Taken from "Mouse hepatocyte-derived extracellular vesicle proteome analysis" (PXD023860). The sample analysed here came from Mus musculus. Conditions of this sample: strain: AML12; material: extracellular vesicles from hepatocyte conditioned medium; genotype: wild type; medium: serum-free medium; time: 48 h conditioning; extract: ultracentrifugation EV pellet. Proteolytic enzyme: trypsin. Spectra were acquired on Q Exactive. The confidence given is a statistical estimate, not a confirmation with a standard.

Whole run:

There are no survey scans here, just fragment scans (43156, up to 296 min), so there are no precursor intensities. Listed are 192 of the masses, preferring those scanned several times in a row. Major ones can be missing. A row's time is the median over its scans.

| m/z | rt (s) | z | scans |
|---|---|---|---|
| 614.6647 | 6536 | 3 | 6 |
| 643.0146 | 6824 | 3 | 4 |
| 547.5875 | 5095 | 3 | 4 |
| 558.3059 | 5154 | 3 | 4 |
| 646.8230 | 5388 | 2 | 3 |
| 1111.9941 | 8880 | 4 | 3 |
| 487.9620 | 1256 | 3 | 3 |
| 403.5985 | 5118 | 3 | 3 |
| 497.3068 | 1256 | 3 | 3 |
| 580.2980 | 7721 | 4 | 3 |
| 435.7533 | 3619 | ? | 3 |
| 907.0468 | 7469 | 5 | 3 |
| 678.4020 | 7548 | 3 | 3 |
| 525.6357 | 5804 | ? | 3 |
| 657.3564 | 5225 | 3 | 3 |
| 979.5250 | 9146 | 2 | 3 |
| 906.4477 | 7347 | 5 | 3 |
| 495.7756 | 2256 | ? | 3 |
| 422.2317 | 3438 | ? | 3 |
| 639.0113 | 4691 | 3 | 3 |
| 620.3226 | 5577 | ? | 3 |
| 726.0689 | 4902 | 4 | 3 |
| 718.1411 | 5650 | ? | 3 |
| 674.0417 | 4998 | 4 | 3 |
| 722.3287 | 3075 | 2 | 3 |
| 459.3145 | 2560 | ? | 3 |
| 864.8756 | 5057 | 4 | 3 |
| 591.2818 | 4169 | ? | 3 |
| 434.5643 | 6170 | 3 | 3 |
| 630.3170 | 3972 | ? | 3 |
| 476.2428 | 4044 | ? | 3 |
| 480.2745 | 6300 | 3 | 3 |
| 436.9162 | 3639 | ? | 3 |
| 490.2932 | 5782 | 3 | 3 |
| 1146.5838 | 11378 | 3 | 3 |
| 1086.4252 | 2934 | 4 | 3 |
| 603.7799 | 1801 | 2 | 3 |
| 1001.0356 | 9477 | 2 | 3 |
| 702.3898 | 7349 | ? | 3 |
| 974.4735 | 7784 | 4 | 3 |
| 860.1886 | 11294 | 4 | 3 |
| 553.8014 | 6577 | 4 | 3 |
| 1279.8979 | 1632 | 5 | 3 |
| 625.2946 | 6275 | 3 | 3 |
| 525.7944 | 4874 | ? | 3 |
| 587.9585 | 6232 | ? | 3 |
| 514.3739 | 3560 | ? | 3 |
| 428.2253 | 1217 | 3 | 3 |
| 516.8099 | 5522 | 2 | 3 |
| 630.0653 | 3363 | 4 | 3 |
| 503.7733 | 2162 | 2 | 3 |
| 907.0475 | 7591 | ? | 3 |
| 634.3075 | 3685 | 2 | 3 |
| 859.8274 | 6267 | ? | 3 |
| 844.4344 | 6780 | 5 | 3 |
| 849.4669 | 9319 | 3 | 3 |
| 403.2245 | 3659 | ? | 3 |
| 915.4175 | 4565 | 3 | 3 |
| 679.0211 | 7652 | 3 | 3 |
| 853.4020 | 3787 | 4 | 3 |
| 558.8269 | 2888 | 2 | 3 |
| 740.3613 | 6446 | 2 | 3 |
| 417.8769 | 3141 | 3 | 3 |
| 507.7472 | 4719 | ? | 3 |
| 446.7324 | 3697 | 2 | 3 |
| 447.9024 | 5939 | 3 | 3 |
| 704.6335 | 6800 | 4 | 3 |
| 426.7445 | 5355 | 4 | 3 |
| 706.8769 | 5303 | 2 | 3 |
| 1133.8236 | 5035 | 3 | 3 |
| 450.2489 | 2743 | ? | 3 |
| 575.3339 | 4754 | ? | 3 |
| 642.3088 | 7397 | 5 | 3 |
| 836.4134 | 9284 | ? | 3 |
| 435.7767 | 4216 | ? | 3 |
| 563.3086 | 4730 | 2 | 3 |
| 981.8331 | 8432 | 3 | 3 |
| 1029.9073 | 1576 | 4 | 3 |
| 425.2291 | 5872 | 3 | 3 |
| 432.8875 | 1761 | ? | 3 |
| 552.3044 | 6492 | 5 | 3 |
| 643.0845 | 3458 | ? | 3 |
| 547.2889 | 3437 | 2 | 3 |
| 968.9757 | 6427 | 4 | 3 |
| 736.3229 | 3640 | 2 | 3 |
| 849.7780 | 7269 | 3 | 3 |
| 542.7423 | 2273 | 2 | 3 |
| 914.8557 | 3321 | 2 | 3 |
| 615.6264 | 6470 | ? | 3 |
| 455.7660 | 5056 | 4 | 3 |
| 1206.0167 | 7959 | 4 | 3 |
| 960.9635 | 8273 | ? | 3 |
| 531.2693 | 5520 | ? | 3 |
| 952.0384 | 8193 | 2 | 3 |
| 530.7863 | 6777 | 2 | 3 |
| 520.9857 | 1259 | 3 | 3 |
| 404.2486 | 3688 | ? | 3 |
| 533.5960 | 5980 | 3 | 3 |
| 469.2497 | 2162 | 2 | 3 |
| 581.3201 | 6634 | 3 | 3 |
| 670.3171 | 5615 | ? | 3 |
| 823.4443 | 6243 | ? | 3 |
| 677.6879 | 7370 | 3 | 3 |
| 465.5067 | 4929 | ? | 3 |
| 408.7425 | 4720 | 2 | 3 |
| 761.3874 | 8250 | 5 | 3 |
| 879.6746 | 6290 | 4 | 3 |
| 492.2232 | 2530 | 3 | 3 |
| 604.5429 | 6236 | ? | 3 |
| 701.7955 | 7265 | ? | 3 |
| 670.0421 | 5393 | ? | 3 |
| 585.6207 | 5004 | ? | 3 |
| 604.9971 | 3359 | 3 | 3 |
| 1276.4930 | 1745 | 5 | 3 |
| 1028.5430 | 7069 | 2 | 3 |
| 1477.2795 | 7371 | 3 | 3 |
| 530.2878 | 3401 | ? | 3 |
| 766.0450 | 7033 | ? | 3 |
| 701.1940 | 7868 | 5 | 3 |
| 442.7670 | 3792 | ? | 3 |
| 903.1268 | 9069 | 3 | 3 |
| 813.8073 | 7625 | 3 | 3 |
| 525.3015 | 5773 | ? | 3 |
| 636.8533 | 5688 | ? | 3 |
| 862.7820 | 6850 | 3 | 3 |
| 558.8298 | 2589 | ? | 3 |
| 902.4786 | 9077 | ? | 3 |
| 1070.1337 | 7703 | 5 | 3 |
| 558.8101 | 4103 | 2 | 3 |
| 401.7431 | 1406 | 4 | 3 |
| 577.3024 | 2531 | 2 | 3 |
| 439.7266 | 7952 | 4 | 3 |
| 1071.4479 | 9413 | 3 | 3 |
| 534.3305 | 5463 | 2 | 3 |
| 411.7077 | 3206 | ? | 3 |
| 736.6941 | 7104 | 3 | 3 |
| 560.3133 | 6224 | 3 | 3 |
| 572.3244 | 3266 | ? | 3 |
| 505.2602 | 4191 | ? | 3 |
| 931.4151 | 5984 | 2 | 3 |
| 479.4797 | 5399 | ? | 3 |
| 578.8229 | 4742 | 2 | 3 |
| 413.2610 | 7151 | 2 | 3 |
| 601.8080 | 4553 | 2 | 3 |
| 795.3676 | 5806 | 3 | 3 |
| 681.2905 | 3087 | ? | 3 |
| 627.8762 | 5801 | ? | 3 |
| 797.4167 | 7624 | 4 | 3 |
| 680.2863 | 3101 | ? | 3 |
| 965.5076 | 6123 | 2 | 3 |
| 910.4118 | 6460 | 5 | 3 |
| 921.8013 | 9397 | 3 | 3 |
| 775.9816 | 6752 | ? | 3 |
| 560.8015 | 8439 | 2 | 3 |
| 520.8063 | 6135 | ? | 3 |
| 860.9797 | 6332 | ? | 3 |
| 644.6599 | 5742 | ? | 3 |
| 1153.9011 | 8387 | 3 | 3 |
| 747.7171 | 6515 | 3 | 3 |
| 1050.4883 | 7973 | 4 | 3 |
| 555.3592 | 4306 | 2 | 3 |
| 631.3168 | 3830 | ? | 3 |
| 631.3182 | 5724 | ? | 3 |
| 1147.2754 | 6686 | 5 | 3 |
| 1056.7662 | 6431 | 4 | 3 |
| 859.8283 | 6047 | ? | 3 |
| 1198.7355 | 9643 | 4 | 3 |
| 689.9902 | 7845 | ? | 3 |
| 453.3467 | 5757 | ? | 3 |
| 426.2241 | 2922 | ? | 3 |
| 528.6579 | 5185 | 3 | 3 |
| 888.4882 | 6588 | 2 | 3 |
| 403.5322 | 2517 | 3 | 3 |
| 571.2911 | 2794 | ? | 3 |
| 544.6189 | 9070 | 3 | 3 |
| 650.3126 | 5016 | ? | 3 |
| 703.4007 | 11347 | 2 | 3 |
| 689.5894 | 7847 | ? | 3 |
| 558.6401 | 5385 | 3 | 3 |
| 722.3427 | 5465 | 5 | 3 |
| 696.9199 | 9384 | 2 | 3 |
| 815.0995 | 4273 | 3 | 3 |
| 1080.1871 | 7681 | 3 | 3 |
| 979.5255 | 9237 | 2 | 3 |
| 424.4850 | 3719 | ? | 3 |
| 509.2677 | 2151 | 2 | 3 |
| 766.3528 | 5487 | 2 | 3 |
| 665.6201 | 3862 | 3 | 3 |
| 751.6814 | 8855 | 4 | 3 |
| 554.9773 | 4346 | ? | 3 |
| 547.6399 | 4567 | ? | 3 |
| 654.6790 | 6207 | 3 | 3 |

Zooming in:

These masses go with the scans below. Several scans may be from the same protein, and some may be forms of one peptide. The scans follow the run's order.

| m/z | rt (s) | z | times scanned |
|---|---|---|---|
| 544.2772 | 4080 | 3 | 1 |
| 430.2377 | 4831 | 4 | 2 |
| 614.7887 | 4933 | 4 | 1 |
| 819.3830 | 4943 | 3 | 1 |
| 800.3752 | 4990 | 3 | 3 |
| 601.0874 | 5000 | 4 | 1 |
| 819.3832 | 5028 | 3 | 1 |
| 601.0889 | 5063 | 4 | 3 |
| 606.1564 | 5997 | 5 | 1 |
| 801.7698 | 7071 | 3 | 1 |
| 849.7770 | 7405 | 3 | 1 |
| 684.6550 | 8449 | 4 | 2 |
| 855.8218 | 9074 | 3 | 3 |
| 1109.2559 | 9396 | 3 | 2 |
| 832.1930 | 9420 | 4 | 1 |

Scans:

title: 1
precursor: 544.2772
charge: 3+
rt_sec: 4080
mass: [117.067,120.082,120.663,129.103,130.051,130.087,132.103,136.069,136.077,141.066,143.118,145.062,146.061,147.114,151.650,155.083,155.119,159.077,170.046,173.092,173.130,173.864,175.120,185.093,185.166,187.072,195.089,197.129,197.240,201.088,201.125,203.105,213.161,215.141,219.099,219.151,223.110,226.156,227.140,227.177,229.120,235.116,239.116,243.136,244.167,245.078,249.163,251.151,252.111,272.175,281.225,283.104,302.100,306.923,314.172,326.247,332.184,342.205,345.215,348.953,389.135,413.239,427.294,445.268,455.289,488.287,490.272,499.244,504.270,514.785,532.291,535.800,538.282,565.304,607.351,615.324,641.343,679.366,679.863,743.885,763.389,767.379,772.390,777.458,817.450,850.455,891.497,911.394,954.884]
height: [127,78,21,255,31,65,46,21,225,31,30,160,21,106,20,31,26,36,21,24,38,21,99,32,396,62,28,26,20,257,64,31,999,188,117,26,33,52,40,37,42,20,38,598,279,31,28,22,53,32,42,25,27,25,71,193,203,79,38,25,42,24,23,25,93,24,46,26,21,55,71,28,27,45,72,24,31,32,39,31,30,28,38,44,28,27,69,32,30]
Top candidate: SGEDITHNGIVYTPK - 99%
Protein: Pregnancy zone protein (Pzp, Q61838)
Fragment assignments: 117.067 (a2) | 129.103 (y1-H2O) | 130.087 (y1-NH3) | 136.077 (Imm-Y) | 145.062 (b2) | 147.114 (y1) | 226.156 (y2-H2O) | 227.140 (y2-NH3) | 244.167 (y2) | 302.100 (internal-GED) | 345.215 (y3) | 389.135 (b4) | 490.272 (y4-H2O) | 514.785 (y9^2+) | 538.282 (prec-H2O^3+) | 565.304 (y10^2+) | 607.351 (y5) | 679.366 (y12^2+) | 679.863 (y12^2+ M+1) | 743.885 (y13^2+) | 763.389 (y14-H2O^2+) | 772.390 (y14^2+) | 777.458 (y7) | 891.497 (y8) | 911.394 (b9)

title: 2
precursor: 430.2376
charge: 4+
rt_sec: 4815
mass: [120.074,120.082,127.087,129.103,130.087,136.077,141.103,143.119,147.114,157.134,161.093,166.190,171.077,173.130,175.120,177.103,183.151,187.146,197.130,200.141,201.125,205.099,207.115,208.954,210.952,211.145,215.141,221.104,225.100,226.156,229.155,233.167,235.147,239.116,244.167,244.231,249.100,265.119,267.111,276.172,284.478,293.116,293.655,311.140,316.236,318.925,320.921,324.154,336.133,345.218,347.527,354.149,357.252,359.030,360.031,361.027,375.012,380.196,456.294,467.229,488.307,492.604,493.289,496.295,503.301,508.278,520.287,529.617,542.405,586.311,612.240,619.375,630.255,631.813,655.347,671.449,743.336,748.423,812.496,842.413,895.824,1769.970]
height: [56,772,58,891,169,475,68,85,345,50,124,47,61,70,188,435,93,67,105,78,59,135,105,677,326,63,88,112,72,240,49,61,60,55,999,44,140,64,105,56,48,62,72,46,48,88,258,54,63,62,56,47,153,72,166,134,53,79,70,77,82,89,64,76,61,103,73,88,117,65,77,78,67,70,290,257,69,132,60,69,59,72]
Top candidate: IEHSFEVKEYVLPK - 99%
Protein: Pregnancy zone protein (Pzp, Q61838)
Fragment assignments: 120.082 (Imm-F) | 129.103 (y1-H2O) | 130.087 (y1-NH3) | 136.077 (Imm-Y) | 147.114 (y1) | 215.141 (a2) | 226.156 (y2-H2O) | 244.167 (y2) | 357.252 (y3) | 380.196 (b3) | 467.229 (b4) | 488.307 (y8^2+) | 492.604 (y12^3+) | 619.375 (y5) | 631.813 (b10^2+) | 743.336 (b6) | 748.423 (y6) | 842.413 (b7)

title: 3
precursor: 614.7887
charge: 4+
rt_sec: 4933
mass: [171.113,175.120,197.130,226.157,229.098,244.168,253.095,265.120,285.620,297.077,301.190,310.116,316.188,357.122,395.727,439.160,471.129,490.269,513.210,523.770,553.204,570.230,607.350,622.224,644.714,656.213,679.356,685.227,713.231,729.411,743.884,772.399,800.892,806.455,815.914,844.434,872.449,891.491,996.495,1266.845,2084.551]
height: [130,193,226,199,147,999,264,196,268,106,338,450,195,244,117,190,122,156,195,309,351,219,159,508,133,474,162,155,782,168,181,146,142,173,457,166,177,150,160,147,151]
Compared with scan 1, the neutral mass is about 825.32 Da heavier. The peaks in common include that scan's y2, y5, y8, y12^2+, y13^2+ and y14^2+.
Top candidate: (cam)-DHENC(cam)ISGEDITHNGIVYTPK - 65% or DH(cam)ENC(cam)ISGEDITHNGIVYTPK - 10%
Protein: Pregnancy zone protein (Pzp, Q61838), if the peptide is right
Fragment assignments, taking the likeliest candidate: 171.113 (internal-GI) | 226.157 (y2-H2O) | 244.168 (y2) | 265.120 (internal-YT) | 310.116 (b2) | 357.122 (b5^2+) | 439.160 (b3) | 490.269 (y4-H2O) | 553.204 (b4) | 607.350 (y5) | 679.356 (y12^2+) | 713.231 (b5) | 743.884 (y13^2+) | 772.399 (y14^2+) | 815.914 (y15^2+) | 872.449 (y16^2+) | 891.491 (y8)

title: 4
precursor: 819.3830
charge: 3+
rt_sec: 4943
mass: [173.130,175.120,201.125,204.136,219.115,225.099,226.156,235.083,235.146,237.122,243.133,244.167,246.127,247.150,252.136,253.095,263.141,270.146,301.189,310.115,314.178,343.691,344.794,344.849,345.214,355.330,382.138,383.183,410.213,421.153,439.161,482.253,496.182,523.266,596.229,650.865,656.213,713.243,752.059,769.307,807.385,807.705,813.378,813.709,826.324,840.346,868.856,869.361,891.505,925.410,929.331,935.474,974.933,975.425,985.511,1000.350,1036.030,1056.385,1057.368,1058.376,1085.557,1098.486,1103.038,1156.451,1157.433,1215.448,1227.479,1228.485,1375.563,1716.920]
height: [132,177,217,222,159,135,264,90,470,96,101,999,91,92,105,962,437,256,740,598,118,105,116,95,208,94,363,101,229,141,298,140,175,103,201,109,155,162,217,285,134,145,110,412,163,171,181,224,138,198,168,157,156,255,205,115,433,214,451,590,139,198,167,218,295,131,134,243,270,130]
Relative to scan 1, this peptide measures about 825.32 Da heavier. The peaks in common include scan 1's y2, y3 and y8.
Top candidate: DHENC(cam)ISGEDITH(cam)NGIVYTPK - 65%
Protein: Pregnancy zone protein (Pzp, Q61838), if the peptide is right
Fragment assignments: 225.099 (a2) | 226.156 (y2-H2O) | 235.083 (b2-H2O) | 244.167 (y2) | 246.127 (y4-NH3^2+) | 253.095 (b2) | 345.214 (y3) | 382.138 (b3) | 496.182 (b4) | 523.266 (internal-ITH(cam)N) | 656.213 (b5) | 813.378 (prec-H2O^3+) | 813.709 (prec-NH3^3+) | 840.346 (b14^2+) | 868.856 (b15^2+) | 869.361 (b15^2+ M+1) | 891.505 (y8) | 974.933 (b17^2+) | 1098.486 (b19-NH3^2+) | 1157.433 (b10)

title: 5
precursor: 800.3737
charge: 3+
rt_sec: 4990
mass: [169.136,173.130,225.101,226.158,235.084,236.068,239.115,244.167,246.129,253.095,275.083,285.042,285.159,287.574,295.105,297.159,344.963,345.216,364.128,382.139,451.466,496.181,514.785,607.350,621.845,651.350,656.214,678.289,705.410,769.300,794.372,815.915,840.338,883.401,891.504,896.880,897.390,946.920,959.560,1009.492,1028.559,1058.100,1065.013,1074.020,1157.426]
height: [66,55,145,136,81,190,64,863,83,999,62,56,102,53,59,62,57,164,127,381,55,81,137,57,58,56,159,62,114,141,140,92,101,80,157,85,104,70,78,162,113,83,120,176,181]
Relative to scan 1, this peptide measures about 768.29 Da heavier. Shared peaks include that scan's y2, y3, y5, y8 and y9^2+. Moved by the same mass: scan 1's b4 to 1157.426 (b10 here).
Top candidate: DHENC(cam)ISGEDITHNGIVYTPK - 99%
Protein: Pregnancy zone protein (Pzp, Q61838)
Fragment assignments: 225.101 (a2) | 226.158 (y2-H2O) | 235.084 (b2-H2O) | 239.115 (internal-TH) | 244.167 (y2) | 246.129 (y4-NH3^2+) | 253.095 (b2) | 275.083 (internal-NC(cam)) | 285.159 (internal-NGI) | 345.216 (y3) | 364.128 (b3-H2O) | 382.139 (b3) | 496.181 (b4) | 514.785 (y9^2+) | 607.350 (y5) | 621.845 (y11^2+) | 656.214 (b5) | 769.300 (b6) | 794.372 (prec-H2O^3+) | 815.915 (y15^2+) | 840.338 (b15^2+) | 891.504 (y8) | 896.880 (b16^2+) | 1009.492 (y18^2+) | 1028.559 (y9) | 1065.013 (y19-H2O^2+) | 1074.020 (y19^2+) | 1157.426 (b10)

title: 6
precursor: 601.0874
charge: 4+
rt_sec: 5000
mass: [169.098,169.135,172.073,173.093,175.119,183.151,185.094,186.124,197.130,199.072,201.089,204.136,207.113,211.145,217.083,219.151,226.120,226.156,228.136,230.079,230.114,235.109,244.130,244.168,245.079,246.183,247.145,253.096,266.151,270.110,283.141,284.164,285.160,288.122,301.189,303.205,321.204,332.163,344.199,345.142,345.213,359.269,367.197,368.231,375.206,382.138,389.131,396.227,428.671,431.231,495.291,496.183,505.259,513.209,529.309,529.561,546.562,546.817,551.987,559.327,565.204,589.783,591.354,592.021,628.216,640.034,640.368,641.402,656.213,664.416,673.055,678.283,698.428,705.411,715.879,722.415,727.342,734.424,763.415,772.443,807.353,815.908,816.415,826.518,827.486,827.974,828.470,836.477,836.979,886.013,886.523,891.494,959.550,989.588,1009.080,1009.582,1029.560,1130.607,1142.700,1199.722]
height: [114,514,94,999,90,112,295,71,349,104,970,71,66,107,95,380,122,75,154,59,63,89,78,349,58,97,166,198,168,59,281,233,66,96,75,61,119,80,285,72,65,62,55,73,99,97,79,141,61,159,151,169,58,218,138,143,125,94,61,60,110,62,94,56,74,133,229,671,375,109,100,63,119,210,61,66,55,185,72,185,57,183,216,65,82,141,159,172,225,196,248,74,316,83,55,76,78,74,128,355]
Top candidate: AESPVFVQTDKPIYK(cam)PGQIVK - 75%
Protein: Pregnancy zone protein (Pzp, Q61838), if the peptide is right
Fragment assignments: 173.093 (a2) | 201.089 (b2) | 244.168 (y4^2+) | 246.183 (y2) | 266.151 (internal-SPV-H2O) | 270.110 (b3-H2O) | 283.141 (internal-PGQ) | 284.164 (internal-SPV) | 288.122 (b3) | 321.204 (y6^2+) | 344.199 (internal-PVF) | 345.142 (internal-QTD) | 359.269 (y3) | 368.231 (y9^3+) | 375.206 (internal-FVQ) | 396.227 (internal-PGQI) | 431.231 (internal-SPVF) | 495.291 (y8^2+) | 529.309 (y18^4+) | 529.561 (y18^4+ M+1) | 559.327 (internal-PIYK(cam)) | 640.034 (y16^3+) | 640.368 (y16^3+ M+1) | 641.402 (y6) | 664.416 (y11^2+) | 673.055 (y17^3+) | 705.411 (y18^3+) | 734.424 (y19^3+) | 772.443 (y13^2+) | 826.518 (y7) | 827.486 (y14-H2O^2+) | 827.974 (y14-NH3^2+) | 828.470 (y14-NH3^2+ M+1) | 836.477 (y14^2+) | 836.979 (y14^2+ M+1) | 886.013 (y15^2+) | 959.550 (y16^2+) | 989.588 (y8) | 1009.080 (y17^2+) | 1009.582 (y17^2+ M+1) | 1199.722 (y10)

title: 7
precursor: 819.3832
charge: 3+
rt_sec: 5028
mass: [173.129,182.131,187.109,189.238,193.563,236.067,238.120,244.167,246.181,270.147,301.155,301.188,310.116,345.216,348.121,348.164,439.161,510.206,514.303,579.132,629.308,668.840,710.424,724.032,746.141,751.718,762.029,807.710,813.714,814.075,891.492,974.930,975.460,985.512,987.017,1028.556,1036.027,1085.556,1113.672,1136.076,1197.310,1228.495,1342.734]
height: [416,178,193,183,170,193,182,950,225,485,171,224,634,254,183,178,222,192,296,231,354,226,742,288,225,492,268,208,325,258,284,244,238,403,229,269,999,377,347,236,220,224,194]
Top candidate: DH(cam)ENC(cam)ISGEDITHNGIVYTPK - 20% or (cam)-DHENC(cam)ISGEDITHNGIVYTPK - 15%
Protein: Pregnancy zone protein (Pzp, Q61838), if the peptide is right
Fragment assignments, taking the likeliest candidate: 244.167 (y2) | 310.116 (b2) | 345.216 (y3) | 439.161 (b3) | 813.714 (prec-NH3^3+) | 891.492 (y8) | 974.930 (b17^2+) | 1028.556 (y9)

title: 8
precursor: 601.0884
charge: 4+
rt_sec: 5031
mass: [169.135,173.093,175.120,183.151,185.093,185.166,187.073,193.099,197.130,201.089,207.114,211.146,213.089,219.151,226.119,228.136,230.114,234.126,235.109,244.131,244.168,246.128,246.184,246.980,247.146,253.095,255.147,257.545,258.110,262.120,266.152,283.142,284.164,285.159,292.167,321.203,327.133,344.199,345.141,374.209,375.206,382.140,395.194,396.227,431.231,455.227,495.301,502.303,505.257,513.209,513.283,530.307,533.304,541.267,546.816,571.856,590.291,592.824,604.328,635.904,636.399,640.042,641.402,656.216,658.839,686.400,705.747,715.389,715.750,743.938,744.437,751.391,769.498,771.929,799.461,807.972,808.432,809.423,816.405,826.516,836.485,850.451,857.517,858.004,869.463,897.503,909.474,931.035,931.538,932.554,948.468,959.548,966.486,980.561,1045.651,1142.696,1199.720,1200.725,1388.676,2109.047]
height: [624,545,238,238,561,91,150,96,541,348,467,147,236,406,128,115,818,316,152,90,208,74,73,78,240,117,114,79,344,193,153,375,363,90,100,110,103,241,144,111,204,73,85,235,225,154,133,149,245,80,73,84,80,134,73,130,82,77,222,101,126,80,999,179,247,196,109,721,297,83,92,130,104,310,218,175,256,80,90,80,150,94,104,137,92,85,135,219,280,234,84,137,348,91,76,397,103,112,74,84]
Top candidate: (cam)-AESPVFVQTDKPIYKPGQIVK - 60% or AE(cam)SPVFVQTDKPIYKPGQIVK - 10%
Protein: Pregnancy zone protein (Pzp, Q61838), if the peptide is right
Fragment assignments, taking the likeliest candidate: 230.114 (a2) | 244.168 (y4^2+) | 246.184 (y2) | 258.110 (b2) | 266.152 (internal-SPV-H2O) | 283.142 (internal-PGQ) | 284.164 (internal-SPV) | 321.203 (y6^2+) | 327.133 (b3-H2O) | 344.199 (internal-PVF) | 345.141 (b3) | 374.209 (internal-PIY) | 375.206 (internal-FVQ) | 396.227 (internal-PGQI) | 431.231 (internal-SPVF) | 502.303 (internal-KPIY) | 541.267 (b5) | 571.856 (y10^2+) | 635.904 (y11^2+) | 641.402 (y6) | 686.400 (y18^3+) | 743.938 (y13^2+) | 744.437 (y13^2+ M+1) | 769.498 (y7) | 799.461 (y14-NH3^2+) | 807.972 (y14^2+) | 857.517 (y15^2+) | 931.035 (y16^2+) | 931.538 (y16^2+ M+1) | 932.554 (y8) | 980.561 (y17^2+) | 1045.651 (y9) | 1142.696 (y10)

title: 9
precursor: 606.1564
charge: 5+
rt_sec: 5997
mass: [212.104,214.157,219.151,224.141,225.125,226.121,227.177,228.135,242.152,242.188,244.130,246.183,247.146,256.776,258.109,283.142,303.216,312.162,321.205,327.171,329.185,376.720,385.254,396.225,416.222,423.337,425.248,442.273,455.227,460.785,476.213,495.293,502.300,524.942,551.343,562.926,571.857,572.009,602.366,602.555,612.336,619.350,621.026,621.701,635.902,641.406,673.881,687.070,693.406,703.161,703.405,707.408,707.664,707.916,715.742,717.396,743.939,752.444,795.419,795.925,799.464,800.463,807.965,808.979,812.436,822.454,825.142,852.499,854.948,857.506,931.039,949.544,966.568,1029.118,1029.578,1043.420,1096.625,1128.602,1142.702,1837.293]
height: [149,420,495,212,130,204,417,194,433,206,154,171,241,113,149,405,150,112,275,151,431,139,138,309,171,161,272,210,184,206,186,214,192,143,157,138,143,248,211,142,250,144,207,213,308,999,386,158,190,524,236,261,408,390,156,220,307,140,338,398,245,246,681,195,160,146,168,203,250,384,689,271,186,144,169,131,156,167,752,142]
Top candidate: SIQIIKAESPVFVQTDKPIYKPGQIVK - 90%
Protein: Pregnancy zone protein (Pzp, Q61838)
Fragment assignments: 246.183 (y2) | 283.142 (internal-PGQ) | 312.162 (b3-NH3) | 321.205 (y6^2+) | 329.185 (b3) | 385.254 (y7^2+) | 396.225 (internal-PGQI) | 425.248 (b4-NH3) | 442.273 (b4) | 495.293 (internal-PGQIV) | 571.857 (y10^2+) | 572.009 (y15^3+) | 602.555 (prec-H2O^5+) | 621.026 (y16^3+) | 635.902 (y11^2+) | 641.406 (y6) | 743.939 (y13^2+) | 799.464 (y14-NH3^2+) | 807.965 (y14^2+) | 857.506 (y15^2+) | 931.039 (y16^2+) | 1142.702 (y10)

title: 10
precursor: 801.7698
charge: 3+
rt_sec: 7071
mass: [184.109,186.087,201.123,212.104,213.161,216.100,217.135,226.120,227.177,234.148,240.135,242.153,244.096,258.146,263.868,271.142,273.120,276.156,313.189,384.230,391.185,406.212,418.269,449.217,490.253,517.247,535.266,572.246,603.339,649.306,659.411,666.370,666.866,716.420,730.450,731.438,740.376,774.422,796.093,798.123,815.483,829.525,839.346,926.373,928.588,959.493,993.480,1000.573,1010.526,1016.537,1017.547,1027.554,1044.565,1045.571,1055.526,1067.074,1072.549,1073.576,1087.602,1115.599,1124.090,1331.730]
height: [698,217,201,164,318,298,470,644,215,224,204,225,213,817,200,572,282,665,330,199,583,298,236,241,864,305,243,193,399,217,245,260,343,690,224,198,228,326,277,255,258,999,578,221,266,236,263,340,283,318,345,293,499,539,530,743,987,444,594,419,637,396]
Top candidate: (cam)-VNTNYRPGLPFSGQVLLVDEK - 70%
Protein: Pregnancy zone protein (Pzp, Q61838), if the peptide is right
Fragment assignments: 186.087 (internal-GQ) | 213.161 (internal-VL) | 216.100 (internal-NT) | 227.177 (internal-LL) | 258.146 (y2-H2O) | 271.142 (b2) | 273.120 (internal-SGQ) | 276.156 (y2) | 391.185 (y3) | 490.253 (y4) | 535.266 (internal-TNYR) | 603.339 (y5) | 649.306 (b5) | 666.370 (y12^2+) | 666.866 (y12^2+ M+1) | 716.420 (y6) | 796.093 (prec-NH3^3+) | 815.483 (y7) | 1000.573 (y9) | 1016.537 (y18^2+) | 1044.565 (a9) | 1045.571 (a9 M+1) | 1055.526 (b9-NH3) | 1067.074 (y19^2+) | 1072.549 (b9) | 1087.602 (y10) | 1115.599 (y20-NH3^2+) | 1124.090 (y20^2+) | 1331.730 (y12)

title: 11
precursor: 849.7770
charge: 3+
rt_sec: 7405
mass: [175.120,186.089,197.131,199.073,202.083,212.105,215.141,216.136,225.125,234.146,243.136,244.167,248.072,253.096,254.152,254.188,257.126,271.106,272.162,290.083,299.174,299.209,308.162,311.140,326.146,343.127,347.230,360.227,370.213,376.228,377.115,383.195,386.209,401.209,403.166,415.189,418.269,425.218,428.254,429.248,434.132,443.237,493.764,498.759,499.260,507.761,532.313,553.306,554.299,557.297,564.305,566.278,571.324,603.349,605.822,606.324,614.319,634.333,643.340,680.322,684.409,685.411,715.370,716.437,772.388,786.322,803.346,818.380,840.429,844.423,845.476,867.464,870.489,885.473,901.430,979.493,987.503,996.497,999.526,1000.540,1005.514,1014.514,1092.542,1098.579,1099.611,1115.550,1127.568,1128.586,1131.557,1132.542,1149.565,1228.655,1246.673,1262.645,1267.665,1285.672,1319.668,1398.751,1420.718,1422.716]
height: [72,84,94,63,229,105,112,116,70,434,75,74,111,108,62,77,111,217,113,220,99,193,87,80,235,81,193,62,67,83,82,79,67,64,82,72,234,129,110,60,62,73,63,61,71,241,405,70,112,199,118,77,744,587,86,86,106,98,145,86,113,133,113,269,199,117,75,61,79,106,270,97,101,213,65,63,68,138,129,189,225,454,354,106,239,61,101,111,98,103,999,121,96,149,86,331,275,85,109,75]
Top candidate: IK(cam)EEGTGIELTGIGSC(cam)EIANALSK - 35% or (cam)-IKEEGTGIELTGIGSC(cam)EIANALSK - 35%
Protein: Pregnancy zone protein (Pzp, Q61838), if the peptide is right
Fragment assignments, taking the likeliest candidate: 186.089 (internal-AN) | 197.131 (internal-LT-H2O) | 215.141 (internal-LT) | 216.136 (y2-H2O) | 225.125 (internal-IE-H2O) | 234.146 (y2) | 243.136 (internal-IE) | 248.072 (internal-SC(cam)) | 254.152 (internal-TGI-H2O) | 257.126 (internal-ANA) | 272.162 (internal-TGI) | 290.083 (internal-C(cam)E) | 299.174 (internal-IAN) | 299.209 (b2) | 347.230 (y3) | 370.213 (internal-IANA) | 377.115 (internal-SC(cam)E) | 386.209 (internal-NALS) | 401.209 (internal-TGIE) | 403.166 (internal-C(cam)EI) | 418.269 (y4) | 428.254 (b3) | 443.237 (b8^2+) | 498.759 (b9-H2O^2+) | 499.260 (b9-H2O^2+ M+1) | 507.761 (b9^2+) | 532.313 (y5) | 557.297 (b4) | 564.305 (b10^2+) | 566.278 (y11-H2O^2+) | 603.349 (y6) | 605.822 (b11-H2O^2+) | 606.324 (b11-H2O^2+ M+1) | 614.319 (b5) | 634.333 (b12-H2O^2+) | 643.340 (b12^2+) | 715.370 (b6) | 716.437 (y7) | 772.388 (b7) | 845.476 (y8) | 867.464 (b8-H2O) | 885.473 (b8) | 987.503 (y9-H2O) | 996.497 (b9-H2O) | 1005.514 (y9) | 1014.514 (b9) | 1092.542 (y10) | 1131.557 (y11-H2O) | 1132.542 (y11-NH3) | 1149.565 (y11) | 1228.655 (b11) | 1262.645 (y12) | 1267.665 (b12-H2O) | 1285.672 (b12) | 1319.668 (y13) | 1398.751 (b13) | 1420.718 (y14)

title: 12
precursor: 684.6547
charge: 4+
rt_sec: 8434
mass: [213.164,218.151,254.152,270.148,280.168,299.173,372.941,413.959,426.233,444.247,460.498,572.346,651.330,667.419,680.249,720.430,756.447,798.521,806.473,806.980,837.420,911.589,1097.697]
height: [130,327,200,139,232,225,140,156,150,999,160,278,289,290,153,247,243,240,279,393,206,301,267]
Top candidate: VKAAPLSLC(cam)ALTAVDQSVLLLKPEAK - 90%
Protein: Pregnancy zone protein (Pzp, Q61838)
Fragment assignments: 218.151 (y2) | 426.233 (y4-H2O) | 444.247 (y4) | 572.346 (y5) | 667.419 (b7) | 720.430 (y13^2+) | 806.473 (y15^2+) | 806.980 (y15^2+ M+1) | 911.589 (y8) | 1097.697 (y10)

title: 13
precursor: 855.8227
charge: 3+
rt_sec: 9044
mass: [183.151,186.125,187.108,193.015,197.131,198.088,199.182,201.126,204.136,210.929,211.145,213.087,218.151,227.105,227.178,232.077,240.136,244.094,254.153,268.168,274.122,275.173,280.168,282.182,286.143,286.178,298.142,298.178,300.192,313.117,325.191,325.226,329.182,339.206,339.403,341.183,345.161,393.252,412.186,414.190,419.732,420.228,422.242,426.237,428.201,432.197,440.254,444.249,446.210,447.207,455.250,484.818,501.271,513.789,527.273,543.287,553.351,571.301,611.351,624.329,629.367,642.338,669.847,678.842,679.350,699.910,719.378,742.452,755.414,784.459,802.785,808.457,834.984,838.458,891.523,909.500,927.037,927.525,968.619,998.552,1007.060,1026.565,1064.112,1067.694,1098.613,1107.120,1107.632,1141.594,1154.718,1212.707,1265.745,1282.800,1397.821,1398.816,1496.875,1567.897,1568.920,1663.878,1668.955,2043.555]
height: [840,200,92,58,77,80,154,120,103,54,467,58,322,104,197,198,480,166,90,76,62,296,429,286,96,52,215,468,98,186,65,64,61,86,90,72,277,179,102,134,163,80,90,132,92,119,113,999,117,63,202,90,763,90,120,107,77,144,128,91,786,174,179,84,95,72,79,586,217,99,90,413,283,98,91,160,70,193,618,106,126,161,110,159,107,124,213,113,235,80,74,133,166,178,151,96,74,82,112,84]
Top candidate: AAPLSLC(cam)ALTAVDQSVLLLK(cam)PEAK - 45% or AAPLSLC(cam)ALTAVDQSVLLLKPEAK(cam) - 30%
Protein: Pregnancy zone protein (Pzp, Q61838), if the peptide is right
Fragment assignments, taking the likeliest candidate: 201.126 (y2-NH3) | 218.151 (y2) | 240.136 (b3) | 268.168 (internal-ALT-H2O) | 280.168 (internal-PLS-H2O) | 282.182 (internal-APL) | 286.143 (internal-AVD) | 286.178 (internal-ALT) | 298.142 (internal-PEA) | 298.178 (internal-PLS) | 300.192 (internal-SVL) | 329.182 (y3-H2O) | 345.161 (internal-LC(cam)A) | 422.242 (b5-H2O) | 426.237 (y4-H2O) | 440.254 (b5) | 444.249 (y4) | 446.210 (internal-C(cam)ALT) | 484.818 (y8^2+) | 611.351 (y5-H2O) | 629.367 (y5) | 742.452 (y6) | 784.459 (y14^2+) | 808.457 (y22^3+) | 834.984 (y15^2+) | 891.523 (y16^2+) | 927.037 (y17^2+) | 968.619 (y8) | 998.552 (b10) | 1007.060 (y18^2+) | 1067.694 (y9) | 1098.613 (y20-NH3^2+) | 1107.120 (y20^2+) | 1154.718 (y10) | 1265.745 (y11-NH3) | 1282.800 (y11) | 1397.821 (y12) | 1398.816 (y12 M+1) | 1496.875 (y13) | 1567.897 (y14) | 1668.955 (y15)

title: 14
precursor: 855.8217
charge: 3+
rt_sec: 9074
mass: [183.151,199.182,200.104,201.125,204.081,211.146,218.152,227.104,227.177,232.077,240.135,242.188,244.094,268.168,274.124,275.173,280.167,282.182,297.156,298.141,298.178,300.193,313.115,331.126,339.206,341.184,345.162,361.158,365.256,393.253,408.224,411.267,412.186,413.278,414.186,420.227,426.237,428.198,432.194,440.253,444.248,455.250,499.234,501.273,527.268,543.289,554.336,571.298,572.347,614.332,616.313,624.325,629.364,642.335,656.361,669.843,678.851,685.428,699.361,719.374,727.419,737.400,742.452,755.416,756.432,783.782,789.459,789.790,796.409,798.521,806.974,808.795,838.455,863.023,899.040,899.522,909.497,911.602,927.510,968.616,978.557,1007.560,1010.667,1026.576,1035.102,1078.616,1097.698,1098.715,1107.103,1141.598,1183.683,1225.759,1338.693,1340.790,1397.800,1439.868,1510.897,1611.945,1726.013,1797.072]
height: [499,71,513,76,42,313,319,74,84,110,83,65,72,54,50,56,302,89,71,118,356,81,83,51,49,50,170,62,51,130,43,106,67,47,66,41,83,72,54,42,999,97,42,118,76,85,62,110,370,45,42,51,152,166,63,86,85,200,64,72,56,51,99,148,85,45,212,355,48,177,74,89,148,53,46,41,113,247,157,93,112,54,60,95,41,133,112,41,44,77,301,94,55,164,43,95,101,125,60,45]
Top candidate: unknown

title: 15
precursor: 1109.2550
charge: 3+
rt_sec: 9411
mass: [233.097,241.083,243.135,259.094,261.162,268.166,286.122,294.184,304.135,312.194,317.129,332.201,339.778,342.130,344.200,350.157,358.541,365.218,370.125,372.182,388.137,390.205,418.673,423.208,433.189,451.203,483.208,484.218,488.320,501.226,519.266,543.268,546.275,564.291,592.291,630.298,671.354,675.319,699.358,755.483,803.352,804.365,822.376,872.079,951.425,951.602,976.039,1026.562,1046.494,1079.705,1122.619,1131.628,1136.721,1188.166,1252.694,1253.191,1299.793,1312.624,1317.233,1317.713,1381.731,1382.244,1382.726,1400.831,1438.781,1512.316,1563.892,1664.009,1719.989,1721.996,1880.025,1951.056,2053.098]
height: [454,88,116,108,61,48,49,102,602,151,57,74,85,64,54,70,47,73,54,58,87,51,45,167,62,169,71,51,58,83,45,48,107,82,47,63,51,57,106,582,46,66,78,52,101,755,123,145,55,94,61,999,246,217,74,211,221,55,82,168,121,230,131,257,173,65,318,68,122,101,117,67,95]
Top candidate: TMAFLEEELPITAC(cam)GVYTYGKPVPGLVTLR - 99%
Protein: Pregnancy zone protein (Pzp, Q61838)
Fragment assignments: 233.097 (b2) | 241.083 (internal-EE-H2O) | 243.135 (internal-LE) | 259.094 (internal-EE) | 261.162 (internal-FL) | 268.166 (internal-PGL) | 286.122 (b3-H2O) | 294.184 (internal-PVP) | 304.135 (b3) | 312.194 (internal-PIT) | 317.129 (internal-C(cam)GV) | 332.201 (internal-AFL) | 350.157 (internal-MAF) | 370.125 (internal-EEE-H2O) | 372.182 (internal-LEE) | 388.137 (internal-EEE) | 390.205 (internal-FLE) | 423.208 (a4) | 433.189 (b4-H2O) | 451.203 (b4) | 488.320 (y4) | 501.226 (internal-LEEE) | 546.275 (b5-H2O) | 564.291 (b5) | 675.319 (b6-H2O) | 755.483 (y7) | 804.365 (b7-H2O) | 822.376 (b7) | 951.425 (b8) | 951.602 (y9) | 976.039 (y18^2+) | 1026.562 (y19^2+) | 1046.494 (b9-H2O) | 1079.705 (y10) | 1122.619 (y21-H2O^2+) | 1131.628 (y21^2+) | 1136.721 (y11) | 1188.166 (y22^2+) | 1252.694 (y23^2+) | 1253.191 (y23^2+ M+1) | 1299.793 (y12) | 1381.731 (y25^2+) | 1382.244 (y25^2+ M+1) | 1400.831 (y13) | 1563.892 (y14) | 1719.989 (y16) | 1880.025 (y17) | 1951.056 (y18)

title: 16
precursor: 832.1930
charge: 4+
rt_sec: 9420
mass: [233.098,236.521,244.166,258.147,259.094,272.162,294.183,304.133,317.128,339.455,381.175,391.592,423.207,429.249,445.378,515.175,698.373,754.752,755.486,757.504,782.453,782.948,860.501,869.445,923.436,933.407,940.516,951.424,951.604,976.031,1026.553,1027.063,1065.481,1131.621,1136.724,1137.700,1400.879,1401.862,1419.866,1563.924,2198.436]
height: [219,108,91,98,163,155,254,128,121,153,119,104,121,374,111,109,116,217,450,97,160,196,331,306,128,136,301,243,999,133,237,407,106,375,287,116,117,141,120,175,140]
Same neutral mass as scan 15, in a different charge state and at about the same time. The peaks in common include scan 15's b3, b8, y7, y9, y11, y18^2+, y19^2+ and y21^2+.
Top candidate: TMAFLEEELPITAC(cam)GVYTYGKPVPGLVTLR - 90%
Protein: Pregnancy zone protein (Pzp, Q61838)
Fragment assignments: 233.098 (b2) | 259.094 (internal-EE) | 294.183 (internal-PVP) | 304.133 (b3) | 317.128 (internal-C(cam)GV) | 754.752 (y21^3+) | 755.486 (y7) | 782.453 (y14^2+) | 860.501 (y16^2+) | 933.407 (b8-H2O) | 940.516 (y17^2+) | 951.424 (b8) | 951.604 (y9) | 976.031 (y18^2+) | 1026.553 (y19^2+) | 1027.063 (y19^2+ M+1) | 1131.621 (y21^2+) | 1136.724 (y11)

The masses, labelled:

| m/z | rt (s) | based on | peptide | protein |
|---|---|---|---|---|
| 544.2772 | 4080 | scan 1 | SGEDITHNGIVYTPK | Pzp |
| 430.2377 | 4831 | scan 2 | IEHSFEVKEYVLPK | Pzp |
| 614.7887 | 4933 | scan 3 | (cam)-DHENC(cam)ISGEDITHNGIVYTPK (uncertain) | Pzp, if the peptide is right |
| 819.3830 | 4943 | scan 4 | DHENC(cam)ISGEDITH(cam)NGIVYTPK (uncertain) | Pzp, if the peptide is right |
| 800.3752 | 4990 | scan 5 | DHENC(cam)ISGEDITHNGIVYTPK | Pzp |
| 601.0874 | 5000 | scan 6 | AESPVFVQTDKPIYK(cam)PGQIVK (uncertain) | Pzp, if the peptide is right |
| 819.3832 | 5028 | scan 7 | DH(cam)ENC(cam)ISGEDITHNGIVYTPK (only a guess) | Pzp, if the peptide is right |
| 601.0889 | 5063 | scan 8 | (cam)-AESPVFVQTDKPIYKPGQIVK (uncertain) | Pzp, if the peptide is right |
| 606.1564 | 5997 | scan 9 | SIQIIKAESPVFVQTDKPIYKPGQIVK | Pzp |
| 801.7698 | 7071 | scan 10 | (cam)-VNTNYRPGLPFSGQVLLVDEK (uncertain) | Pzp, if the peptide is right |
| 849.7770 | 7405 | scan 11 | IK(cam)EEGTGIELTGIGSC(cam)EIANALSK (only a guess) | Pzp, if the peptide is right |
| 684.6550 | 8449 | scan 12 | VKAAPLSLC(cam)ALTAVDQSVLLLKPEAK | Pzp |
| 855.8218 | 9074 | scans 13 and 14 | AAPLSLC(cam)ALTAVDQSVLLLK(cam)PEAK (only a guess) | Pzp, if the peptide is right |
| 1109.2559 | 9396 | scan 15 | TMAFLEEELPITAC(cam)GVYTYGKPVPGLVTLR | Pzp |
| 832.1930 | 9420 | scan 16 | TMAFLEEELPITAC(cam)GVYTYGKPVPGLVTLR | Pzp |

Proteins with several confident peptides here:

- Scans 1, 2, 5, 9, 12, 15 and 16: 6 peptides of Pregnancy zone protein (Pzp, Q61838). These scans cover residues 117-143, 213-226, 236-265, 586-611 and 638-658 of its 1495 residues. Scans 3, 4, 6, 7, 8, 10, 11 and 13 may belong here too.